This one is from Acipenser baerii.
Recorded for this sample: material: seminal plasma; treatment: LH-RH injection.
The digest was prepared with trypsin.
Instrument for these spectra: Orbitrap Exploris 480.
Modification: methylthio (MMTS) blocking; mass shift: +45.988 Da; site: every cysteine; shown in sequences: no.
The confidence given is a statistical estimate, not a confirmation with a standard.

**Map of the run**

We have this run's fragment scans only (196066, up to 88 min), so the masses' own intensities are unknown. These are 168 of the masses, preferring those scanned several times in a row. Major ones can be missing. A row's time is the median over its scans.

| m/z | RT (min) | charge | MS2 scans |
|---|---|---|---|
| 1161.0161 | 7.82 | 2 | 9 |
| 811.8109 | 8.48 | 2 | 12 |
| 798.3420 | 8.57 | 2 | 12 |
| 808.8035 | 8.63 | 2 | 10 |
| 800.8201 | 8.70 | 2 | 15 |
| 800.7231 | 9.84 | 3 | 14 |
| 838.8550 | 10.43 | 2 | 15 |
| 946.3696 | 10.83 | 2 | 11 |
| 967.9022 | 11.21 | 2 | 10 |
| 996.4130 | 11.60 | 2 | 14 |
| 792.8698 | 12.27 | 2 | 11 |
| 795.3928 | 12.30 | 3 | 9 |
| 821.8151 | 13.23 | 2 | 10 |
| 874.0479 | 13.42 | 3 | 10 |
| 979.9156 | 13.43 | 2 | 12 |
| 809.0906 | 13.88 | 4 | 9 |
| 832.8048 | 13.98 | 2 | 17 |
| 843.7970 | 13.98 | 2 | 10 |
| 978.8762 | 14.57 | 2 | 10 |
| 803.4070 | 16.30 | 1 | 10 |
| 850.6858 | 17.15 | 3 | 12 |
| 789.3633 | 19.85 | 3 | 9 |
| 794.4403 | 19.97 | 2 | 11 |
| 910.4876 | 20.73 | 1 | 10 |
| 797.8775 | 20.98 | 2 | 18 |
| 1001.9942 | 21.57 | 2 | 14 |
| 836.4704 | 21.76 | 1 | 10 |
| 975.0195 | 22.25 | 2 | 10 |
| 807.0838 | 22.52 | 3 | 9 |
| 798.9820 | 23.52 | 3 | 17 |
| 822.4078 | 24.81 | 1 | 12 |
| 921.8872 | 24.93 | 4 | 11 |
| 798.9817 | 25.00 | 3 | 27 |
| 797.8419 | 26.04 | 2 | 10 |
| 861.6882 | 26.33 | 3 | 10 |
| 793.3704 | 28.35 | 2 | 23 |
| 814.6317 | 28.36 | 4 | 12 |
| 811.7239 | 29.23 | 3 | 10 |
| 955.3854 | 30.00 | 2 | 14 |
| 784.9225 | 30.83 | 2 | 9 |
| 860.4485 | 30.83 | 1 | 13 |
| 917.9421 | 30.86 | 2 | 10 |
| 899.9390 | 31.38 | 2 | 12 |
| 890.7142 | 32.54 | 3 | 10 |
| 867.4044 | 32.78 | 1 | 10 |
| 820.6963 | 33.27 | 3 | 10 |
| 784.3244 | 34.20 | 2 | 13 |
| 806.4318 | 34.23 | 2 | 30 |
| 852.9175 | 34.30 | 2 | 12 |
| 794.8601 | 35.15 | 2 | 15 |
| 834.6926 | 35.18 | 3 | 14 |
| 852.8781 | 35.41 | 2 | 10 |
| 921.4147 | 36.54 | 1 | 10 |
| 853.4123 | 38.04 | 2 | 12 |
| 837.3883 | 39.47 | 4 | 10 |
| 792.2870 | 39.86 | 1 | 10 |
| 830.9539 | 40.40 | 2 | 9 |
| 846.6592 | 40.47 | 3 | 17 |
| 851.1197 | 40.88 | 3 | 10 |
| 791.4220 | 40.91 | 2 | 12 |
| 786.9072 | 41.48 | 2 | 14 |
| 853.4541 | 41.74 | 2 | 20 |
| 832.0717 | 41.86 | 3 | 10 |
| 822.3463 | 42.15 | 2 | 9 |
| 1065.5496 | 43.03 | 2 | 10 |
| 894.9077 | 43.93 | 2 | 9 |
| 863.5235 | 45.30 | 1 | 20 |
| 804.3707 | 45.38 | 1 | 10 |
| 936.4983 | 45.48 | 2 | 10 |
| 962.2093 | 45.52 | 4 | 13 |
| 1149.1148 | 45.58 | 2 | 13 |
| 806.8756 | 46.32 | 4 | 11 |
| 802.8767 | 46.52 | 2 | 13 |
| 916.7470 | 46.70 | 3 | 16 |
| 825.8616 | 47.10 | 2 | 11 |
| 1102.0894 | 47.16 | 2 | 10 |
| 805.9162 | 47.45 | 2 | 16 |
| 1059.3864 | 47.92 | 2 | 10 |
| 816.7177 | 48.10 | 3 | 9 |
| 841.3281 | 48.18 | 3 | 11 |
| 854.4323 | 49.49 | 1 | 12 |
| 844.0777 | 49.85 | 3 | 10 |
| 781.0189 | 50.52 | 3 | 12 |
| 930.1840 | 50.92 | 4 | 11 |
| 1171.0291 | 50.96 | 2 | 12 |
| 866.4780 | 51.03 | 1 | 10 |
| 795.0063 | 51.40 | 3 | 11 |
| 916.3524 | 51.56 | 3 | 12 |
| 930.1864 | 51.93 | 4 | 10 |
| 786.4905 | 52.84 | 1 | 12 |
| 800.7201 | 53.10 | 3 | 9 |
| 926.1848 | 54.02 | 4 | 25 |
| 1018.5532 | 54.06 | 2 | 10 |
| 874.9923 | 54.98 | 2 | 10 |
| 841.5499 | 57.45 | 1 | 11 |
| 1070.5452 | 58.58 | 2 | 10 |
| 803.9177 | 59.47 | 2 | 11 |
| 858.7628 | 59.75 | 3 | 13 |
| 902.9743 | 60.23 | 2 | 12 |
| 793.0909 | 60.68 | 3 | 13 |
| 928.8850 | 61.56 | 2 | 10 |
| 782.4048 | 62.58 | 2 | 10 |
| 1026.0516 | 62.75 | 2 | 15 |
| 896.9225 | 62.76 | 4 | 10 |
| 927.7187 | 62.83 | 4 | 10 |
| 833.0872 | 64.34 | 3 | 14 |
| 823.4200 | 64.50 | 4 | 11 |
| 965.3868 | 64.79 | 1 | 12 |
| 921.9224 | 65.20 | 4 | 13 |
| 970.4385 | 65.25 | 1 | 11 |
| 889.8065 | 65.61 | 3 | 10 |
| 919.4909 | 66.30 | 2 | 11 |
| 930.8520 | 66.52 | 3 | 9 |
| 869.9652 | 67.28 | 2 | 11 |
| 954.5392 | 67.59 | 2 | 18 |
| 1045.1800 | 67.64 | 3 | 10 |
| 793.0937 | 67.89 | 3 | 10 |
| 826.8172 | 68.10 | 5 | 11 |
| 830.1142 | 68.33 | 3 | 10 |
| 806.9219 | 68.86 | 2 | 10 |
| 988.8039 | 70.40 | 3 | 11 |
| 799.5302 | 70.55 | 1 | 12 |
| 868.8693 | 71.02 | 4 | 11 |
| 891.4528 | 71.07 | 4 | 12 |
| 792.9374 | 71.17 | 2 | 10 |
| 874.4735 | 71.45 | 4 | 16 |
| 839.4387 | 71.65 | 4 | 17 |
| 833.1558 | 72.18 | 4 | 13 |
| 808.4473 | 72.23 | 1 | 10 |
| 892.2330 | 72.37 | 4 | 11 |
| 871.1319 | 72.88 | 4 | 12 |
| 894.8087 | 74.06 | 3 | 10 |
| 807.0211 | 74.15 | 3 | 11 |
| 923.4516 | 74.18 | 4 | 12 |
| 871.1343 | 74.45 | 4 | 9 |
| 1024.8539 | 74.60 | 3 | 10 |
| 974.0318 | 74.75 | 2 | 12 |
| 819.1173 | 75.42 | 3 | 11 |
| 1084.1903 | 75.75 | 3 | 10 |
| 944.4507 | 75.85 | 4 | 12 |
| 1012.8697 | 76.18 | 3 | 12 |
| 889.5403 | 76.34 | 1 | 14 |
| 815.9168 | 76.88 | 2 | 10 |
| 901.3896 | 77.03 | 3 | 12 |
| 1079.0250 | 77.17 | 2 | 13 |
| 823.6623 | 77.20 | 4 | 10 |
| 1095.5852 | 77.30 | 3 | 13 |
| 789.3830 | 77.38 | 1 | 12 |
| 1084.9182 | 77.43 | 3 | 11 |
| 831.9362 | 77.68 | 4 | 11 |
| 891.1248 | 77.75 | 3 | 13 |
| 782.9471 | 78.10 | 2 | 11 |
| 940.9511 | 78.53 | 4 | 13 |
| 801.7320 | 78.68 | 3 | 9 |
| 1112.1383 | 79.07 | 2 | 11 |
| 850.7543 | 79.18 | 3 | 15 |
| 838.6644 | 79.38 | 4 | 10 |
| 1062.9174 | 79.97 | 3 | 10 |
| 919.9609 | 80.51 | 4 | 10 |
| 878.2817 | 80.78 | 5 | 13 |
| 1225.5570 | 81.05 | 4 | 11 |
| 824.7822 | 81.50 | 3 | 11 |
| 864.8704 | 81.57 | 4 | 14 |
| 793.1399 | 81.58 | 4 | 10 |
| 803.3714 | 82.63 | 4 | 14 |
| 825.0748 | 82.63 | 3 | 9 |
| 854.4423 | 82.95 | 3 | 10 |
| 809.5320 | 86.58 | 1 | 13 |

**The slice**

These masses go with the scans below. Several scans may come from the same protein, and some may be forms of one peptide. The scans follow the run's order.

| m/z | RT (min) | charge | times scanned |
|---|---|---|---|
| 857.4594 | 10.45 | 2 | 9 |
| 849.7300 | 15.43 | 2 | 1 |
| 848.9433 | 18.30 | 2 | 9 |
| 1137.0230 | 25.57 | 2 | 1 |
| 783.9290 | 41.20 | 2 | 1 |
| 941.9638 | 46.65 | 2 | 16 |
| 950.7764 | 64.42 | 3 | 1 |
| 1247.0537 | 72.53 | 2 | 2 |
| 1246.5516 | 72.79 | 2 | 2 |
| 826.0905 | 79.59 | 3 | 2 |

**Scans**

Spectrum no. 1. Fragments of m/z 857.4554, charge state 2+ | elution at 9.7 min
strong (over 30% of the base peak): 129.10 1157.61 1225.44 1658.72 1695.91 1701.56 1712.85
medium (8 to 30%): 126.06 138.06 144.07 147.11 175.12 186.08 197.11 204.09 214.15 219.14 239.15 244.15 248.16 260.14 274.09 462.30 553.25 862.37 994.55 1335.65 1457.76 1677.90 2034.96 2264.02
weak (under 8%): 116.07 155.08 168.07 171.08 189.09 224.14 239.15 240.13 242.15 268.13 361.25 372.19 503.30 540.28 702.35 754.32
Sequence: QKDGKYSASSSLTLTK
Chance of being right: 0.99
From: Ig kappa chain C region, A allele (EOD39_18197, A0A444V1B7, Acipenser ruthenus)
Fragment ions:
147.11: y1+
239.15: b2-H2O+
248.16: y2+
361.25: y3+
372.19: b3+
462.30: y4+
540.28: b5-NH3+
702.35: b6-H2O+
994.55: y10+
1157.61: y11+
1335.65: b13-H2O+
1457.76: y14+

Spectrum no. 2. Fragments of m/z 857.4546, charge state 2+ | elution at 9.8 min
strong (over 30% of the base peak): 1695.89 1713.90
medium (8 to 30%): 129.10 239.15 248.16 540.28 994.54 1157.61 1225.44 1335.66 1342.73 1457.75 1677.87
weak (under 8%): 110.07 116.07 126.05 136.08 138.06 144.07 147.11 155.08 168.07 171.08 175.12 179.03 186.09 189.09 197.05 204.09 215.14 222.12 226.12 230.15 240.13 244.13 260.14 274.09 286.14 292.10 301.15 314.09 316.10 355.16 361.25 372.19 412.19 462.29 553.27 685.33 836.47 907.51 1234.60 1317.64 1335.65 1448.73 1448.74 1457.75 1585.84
The same precursor as scan 1 and at about the same time. Recurring here: scan 1's b3+, y1+, y2+, y3+, y4+, y10+, y11+ and y14+.
Sequence: QKDGKYSASSSLTLTK
Chance of being right: 0.99
From: Ig kappa chain C region, A allele (EOD39_18197, A0A444V1B7, Acipenser ruthenus)
Fragment ions:
129.10: y1-H2O+
136.08: immonium Y
147.11: y1+
230.15: y2-H2O+
239.15: b2-H2O+
248.16: y2+
301.15: int KDG
355.16: b3-NH3+
361.25: y3+
372.19: b3+
412.19: b4-NH3+
462.29: y4+
540.28: b5-NH3+
836.47: y8+
907.51: y9+
994.54: y10+
1157.61: y11+
1234.60: b12-H2O+
1335.65: b13-H2O+
1342.73: y13+
1448.74: b14-H2O+
1457.75: y14+
1585.84: y15+
1713.90: p+

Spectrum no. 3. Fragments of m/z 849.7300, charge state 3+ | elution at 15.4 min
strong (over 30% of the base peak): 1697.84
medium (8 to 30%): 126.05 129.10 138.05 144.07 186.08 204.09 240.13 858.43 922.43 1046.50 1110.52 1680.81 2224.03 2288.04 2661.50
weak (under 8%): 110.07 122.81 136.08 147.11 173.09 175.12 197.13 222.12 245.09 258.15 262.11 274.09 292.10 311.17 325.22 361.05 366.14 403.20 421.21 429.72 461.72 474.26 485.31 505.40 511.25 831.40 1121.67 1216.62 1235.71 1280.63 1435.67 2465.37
Sequence: EKYTCTVKHEAVSTPM[+15.9949]SESISR at M+2
Chance of being right: 0.80
Alternatives: EKYTCTVKHEAVSTP[+15.9949]MSESISR at M+2 (prob. 0.10)
The doubt is over which residue is modified.
From: Ig kappa chain C region, A allele (EOD39_18197, A0A444V1B7, Acipenser ruthenus)
Fragment ions (best match):
110.07: immonium H
136.08: immonium Y
175.12: y1+
240.13: b2-H2O+
258.15: b2+
403.20: b3-H2O+
421.21: b3+
429.72: y8-CH4SO++
461.72: y8++
858.43: y8-CH4SO+
922.43: y8+
1046.50: y10-CH4SO+
1110.52: y10+
1216.62: y12-CH4SO+
1280.63: y12+
1435.67: b12+
2224.03: y20-CH4SO+
2288.04: y20+

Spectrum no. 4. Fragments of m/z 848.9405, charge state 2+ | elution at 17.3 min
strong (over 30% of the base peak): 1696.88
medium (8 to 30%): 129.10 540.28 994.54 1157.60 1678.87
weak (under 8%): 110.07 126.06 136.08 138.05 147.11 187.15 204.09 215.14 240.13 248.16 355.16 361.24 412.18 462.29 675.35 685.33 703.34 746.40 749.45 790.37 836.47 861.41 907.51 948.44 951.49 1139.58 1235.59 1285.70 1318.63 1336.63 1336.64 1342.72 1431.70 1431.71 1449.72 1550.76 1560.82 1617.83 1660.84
Relative to scan 2, this peptide measures about 17.03 Da lighter. The peaks in common include that scan's y2+, y3+, y4+, y8+, y9+, y10+, y11+ and y13+. Moved by the same mass: that scan's b3+ to 355.16.
Sequence: [-17.0265]-QKDGKYSASSSLTLTK
Chance of being right: 0.99
From: Ig kappa chain C region, A allele (EOD39_18197, A0A444V1B7, Acipenser ruthenus)
Fragment ions:
129.10: y1-H2O+
136.08: immonium Y
147.11: y1+
215.14: int LT
240.13: b2+
248.16: y2+
355.16: b3+
361.24: y3+
412.18: b4+
462.29: y4+
540.28: b5+
675.35: a6+
685.33: b6-H2O+
703.34: b6+
749.45: y7+
790.37: b7+
836.47: y8+
861.41: b8+
907.51: y9+
948.44: b9+
994.54: y10+
1157.60: y11+
1235.59: b12+
1285.70: y12+
1318.63: b13-H2O+
1336.64: b13+
1342.72: y13+
1431.71: b14-H2O+
1449.72: b14+
1550.76: b15+
1696.88: p+

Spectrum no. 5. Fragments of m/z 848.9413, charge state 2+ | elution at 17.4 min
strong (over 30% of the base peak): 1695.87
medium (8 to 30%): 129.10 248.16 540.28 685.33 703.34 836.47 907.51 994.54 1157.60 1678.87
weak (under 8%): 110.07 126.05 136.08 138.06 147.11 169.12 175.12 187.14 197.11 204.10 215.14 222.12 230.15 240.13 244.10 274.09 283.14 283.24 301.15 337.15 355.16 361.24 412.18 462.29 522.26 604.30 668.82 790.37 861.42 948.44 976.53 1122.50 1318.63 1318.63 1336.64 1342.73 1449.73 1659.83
The same precursor as scan 4 and at about the same time. The peaks in common include that scan's y2+, y3+, y4+, y8+, y9+, y10+, y11+ and y13+.
Sequence: [-17.0265]-QKDGKYSASSSLTLTK
Chance of being right: 0.99
From: Ig kappa chain C region, A allele (EOD39_18197, A0A444V1B7, Acipenser ruthenus)
Fragment ions:
129.10: y1-H2O+
136.08: immonium Y
147.11: y1+
187.14: int LT-CO
215.14: int LT
222.12: b2-H2O+
230.15: y2-H2O+
240.13: b2+
248.16: y2+
301.15: int KDG
337.15: b3-H2O+
355.16: b3+
361.24: y3+
412.18: b4+
462.29: y4+
522.26: b5-H2O+
540.28: b5+
668.82: b13++
685.33: b6-H2O+
703.34: b6+
790.37: b7+
836.47: y8+
861.42: b8+
907.51: y9+
948.44: b9+
976.53: y10-H2O+
994.54: y10+
1122.50: b11+
1157.60: y11+
1318.63: b13-H2O+
1336.64: b13+
1342.73: y13+
1449.73: b14+

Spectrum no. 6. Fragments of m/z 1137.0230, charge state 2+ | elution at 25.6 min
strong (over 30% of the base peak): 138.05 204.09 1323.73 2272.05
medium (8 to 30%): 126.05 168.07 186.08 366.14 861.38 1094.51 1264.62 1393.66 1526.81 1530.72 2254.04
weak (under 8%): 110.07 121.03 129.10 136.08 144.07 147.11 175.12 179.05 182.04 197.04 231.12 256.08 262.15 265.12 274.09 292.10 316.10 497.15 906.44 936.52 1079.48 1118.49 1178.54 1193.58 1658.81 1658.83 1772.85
Sequence: YTCTVKHEAVSTPMSESISR at M+1
Chance of being right: 0.99
From: Ig kappa chain C region, A allele (EOD39_18197, A0A444V1B7, Acipenser ruthenus)
Fragment ions:
110.07: immonium H
136.08: immonium Y
175.12: y1+
262.15: y2+
265.12: b2+
497.15: b4-H2O+
861.38: b7-H2O+
906.44: y8+
1094.51: y10+
1178.54: b10+
1193.58: y11+
1264.62: y12+
1393.66: y13+
1530.72: y14+
1658.81: y15+
2272.05: p+

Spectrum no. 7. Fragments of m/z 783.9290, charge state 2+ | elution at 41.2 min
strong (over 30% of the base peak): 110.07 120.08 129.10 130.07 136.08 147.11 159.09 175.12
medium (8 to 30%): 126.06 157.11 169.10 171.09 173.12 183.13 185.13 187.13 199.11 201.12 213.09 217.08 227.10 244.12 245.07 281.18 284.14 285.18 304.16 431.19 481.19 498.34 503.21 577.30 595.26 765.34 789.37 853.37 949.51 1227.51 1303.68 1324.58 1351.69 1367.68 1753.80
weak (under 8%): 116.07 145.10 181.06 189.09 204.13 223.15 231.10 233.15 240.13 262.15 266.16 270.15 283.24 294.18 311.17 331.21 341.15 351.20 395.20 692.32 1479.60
Sequence: unassigned

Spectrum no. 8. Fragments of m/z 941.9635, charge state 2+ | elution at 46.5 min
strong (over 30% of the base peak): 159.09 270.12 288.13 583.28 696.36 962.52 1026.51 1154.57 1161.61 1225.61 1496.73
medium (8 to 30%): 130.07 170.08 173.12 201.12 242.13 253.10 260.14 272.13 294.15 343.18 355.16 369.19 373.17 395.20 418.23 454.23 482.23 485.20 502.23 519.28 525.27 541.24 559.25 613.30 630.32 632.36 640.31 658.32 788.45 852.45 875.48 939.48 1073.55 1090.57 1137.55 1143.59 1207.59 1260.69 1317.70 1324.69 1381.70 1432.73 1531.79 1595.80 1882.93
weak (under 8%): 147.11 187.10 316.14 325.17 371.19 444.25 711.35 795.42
Sequence: unknown

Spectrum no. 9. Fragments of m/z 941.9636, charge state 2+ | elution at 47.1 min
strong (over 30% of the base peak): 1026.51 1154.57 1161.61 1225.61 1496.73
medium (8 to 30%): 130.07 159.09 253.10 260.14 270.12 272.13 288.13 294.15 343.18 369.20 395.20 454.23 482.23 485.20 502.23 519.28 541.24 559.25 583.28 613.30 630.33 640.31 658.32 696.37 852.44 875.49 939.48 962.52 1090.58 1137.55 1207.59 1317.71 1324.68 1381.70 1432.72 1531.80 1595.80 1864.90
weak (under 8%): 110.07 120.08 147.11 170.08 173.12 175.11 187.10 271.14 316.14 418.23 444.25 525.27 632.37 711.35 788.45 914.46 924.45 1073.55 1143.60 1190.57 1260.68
Sequence: unassigned

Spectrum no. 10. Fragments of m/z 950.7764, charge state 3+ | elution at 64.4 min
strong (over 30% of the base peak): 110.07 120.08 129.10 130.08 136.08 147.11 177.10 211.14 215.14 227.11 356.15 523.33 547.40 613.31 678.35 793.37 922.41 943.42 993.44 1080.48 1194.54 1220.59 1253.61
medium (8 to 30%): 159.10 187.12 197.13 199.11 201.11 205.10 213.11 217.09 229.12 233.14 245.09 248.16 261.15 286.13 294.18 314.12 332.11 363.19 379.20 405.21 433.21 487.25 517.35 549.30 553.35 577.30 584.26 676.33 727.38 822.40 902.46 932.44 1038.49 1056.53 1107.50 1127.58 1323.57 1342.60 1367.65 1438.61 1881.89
Sequence: LDGFLSTPLPEEIDENSAEDESVSTR
Chance of being right: 0.90
From: Chloride intracellular channel protein (EOD39_7928, A0A662YYJ6, Acipenser ruthenus)
Fragment ions:
120.08: immonium F
130.08: y2-NH3++
229.12: b2+
332.11: int DES
356.15: int PEE
363.19: y3+
405.21: a4+
433.21: b4+
549.30: y5+
584.26: int PEEID
678.35: y6+
793.37: y7+
922.41: y8+
993.44: y9+
1080.48: y10+
1194.54: y11+
1323.57: y12+
1438.61: y13+

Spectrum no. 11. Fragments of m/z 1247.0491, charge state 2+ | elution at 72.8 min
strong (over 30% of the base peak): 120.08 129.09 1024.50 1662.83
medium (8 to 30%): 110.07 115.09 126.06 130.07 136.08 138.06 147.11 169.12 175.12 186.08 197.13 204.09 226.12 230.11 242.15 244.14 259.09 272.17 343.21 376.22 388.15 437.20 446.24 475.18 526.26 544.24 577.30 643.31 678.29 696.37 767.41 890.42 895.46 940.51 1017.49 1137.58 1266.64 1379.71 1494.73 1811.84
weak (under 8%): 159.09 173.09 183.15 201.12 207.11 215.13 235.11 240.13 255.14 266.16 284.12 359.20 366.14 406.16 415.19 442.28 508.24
Sequence: EEFSSTCPADLEIEQAYTSVAR at M+1
Chance of being right: 0.99
From: Chloride intracellular channel protein (EOD39_7928, A0A662YYJ6, Acipenser ruthenus)
Fragment ions:
120.08: immonium F
136.08: immonium Y
175.12: y1+
207.11: int FS-CO
235.11: int FS
259.09: b2+
388.15: b3-H2O+
406.16: b3+
475.18: b4-H2O+
696.37: y6+
767.41: y7+
895.46: y8+
1024.50: y9+
1137.58: y10+
1266.64: y11+
1379.71: y12+
1494.73: y13+
1662.83: y15+
1811.84: y16+

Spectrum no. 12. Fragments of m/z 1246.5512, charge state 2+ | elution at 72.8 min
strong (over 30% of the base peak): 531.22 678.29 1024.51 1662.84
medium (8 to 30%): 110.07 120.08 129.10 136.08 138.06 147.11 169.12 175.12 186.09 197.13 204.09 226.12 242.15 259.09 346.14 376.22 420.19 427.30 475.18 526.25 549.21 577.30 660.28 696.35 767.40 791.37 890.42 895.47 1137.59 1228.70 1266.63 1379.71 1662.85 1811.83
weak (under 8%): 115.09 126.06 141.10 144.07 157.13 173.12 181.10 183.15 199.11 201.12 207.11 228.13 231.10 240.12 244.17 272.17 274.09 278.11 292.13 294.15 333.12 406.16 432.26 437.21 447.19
Sequence: EEFSSTCPADLEIEQAYTSVAR
Chance of being right: 0.99
From: Chloride intracellular channel protein (EOD39_7928, A0A662YYJ6, Acipenser ruthenus)
Fragment ions:
120.08: immonium F
136.08: immonium Y
175.12: y1+
231.10: a2+
259.09: b2+
406.16: b3+
432.26: y4+
475.18: b4-H2O+
526.25: int PADLE
767.40: y7+
895.47: y8+
1024.51: y9+
1137.59: y10+
1266.63: y11+
1379.71: y12+
1662.84: y15+
1811.83: y16+

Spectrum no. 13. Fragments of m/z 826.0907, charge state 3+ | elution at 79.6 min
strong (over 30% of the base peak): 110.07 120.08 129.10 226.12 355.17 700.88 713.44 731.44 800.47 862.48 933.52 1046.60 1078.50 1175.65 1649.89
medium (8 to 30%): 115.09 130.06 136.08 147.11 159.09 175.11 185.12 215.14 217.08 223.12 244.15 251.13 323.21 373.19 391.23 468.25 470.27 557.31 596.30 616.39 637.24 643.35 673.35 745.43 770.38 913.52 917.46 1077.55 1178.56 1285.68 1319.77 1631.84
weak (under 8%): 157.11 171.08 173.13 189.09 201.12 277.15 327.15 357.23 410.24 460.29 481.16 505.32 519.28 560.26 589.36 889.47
Sequence: TDTNKIEEFLEENLSPPKFPK
Chance of being right: 0.99
From: Chloride intracellular channel protein (EOD39_7928, A0A662YYJ6, Acipenser ruthenus)
Fragment ions:
120.08: immonium F
147.11: y1+
189.09: a2+
217.08: b2+
323.21: int PPK
391.23: y3+
410.24: int SPPK
470.27: int PPKF
560.26: b5+
596.30: b10++
616.39: y5+
643.35: y11++
673.35: b6+
713.44: y6+
800.47: y7+
1078.50: b9+
1285.68: y11+
Another precursor seems to contribute: YSPQEIAMATVTALR, 2+, precursor 825.93. Ions: y7+ 731.44, y8+ 862.48, y9+ 933.52, y10+ 1046.60, y11+ 1175.65

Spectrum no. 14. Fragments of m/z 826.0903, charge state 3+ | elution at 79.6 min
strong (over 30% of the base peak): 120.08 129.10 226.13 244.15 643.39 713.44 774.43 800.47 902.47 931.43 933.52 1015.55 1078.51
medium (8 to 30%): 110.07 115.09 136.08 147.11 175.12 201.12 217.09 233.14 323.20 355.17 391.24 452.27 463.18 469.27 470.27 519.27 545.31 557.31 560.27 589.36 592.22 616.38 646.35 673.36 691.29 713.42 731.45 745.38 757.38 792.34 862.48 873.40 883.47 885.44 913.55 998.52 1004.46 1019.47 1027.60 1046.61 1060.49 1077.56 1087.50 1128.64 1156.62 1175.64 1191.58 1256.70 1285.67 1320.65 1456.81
The same precursor as scan 13 and at about the same time. Recurring here: scan 13's b6+, b9+, y1+, y3+, y5+, y6+, y7+ and y11+.
Sequence: TDTNKIEEFLEENLSPPKFPK
Chance of being right: 0.99
From: Chloride intracellular channel protein (EOD39_7928, A0A662YYJ6, Acipenser ruthenus)
Fragment ions:
120.08: immonium F
147.11: y1+
217.09: b2+
391.24: y3+
560.27: b5+
616.38: y5+
673.36: b6+
713.44: y6+
800.47: y7+
873.40: b15-H2O++
902.47: y15++
913.55: y8+
931.43: b8+
1027.60: y9+
1060.49: b9-H2O+
1078.51: b9+
1156.62: y10+
1191.58: b10+
1285.67: y11+
1320.65: b11+
Another precursor seems to contribute: YSPQEIAMATVTALR, 2+, precursor 825.93. Ions: y1+ 175.12, y7+ 731.45, y8+ 862.48, y9+ 933.52, y10+ 1046.61, y11+ 1175.64

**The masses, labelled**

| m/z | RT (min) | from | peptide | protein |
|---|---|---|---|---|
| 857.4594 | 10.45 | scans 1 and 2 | QKDGKYSASSSLTLTK | Ig kappa chain C region, A allele (A0A444V1B7) |
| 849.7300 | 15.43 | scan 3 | EKYTCTVKHEAVSTPM[+15.9949]SESISR at M+2 (site uncertain) | Ig kappa chain C region, A allele (A0A444V1B7) |
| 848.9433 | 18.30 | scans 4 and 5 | [-17.0265]-QKDGKYSASSSLTLTK | Ig kappa chain C region, A allele (A0A444V1B7) |
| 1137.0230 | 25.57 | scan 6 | YTCTVKHEAVSTPMSESISR at M+1 | Ig kappa chain C region, A allele (A0A444V1B7) |
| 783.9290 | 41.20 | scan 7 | unassigned | - |
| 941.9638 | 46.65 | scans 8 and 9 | unassigned | - |
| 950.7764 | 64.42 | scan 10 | LDGFLSTPLPEEIDENSAEDESVSTR | Chloride intracellular channel protein (A0A662YYJ6) |
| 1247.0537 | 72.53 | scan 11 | EEFSSTCPADLEIEQAYTSVAR at M+1 | Chloride intracellular channel protein (A0A662YYJ6) |
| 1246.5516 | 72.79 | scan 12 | EEFSSTCPADLEIEQAYTSVAR | Chloride intracellular channel protein (A0A662YYJ6) |
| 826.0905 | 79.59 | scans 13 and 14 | TDTNKIEEFLEENLSPPKFPK | Chloride intracellular channel protein (A0A662YYJ6) |

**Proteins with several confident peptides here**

- Scans 1, 2, 3, 4, 5 and 6: 3 peptides of Ig kappa chain C region, A allele (EOD39_18197, A0A444V1B7, Acipenser ruthenus). These scans cover residues 56-71 and 78-99 of its 107 residues.
- Scans 10, 11, 12, 13 and 14: 3 peptides of Chloride intracellular channel protein (EOD39_7928, A0A662YYJ6, Acipenser ruthenus). These scans cover residues 126-146, 191-216 and 268-289 of its 292 residues.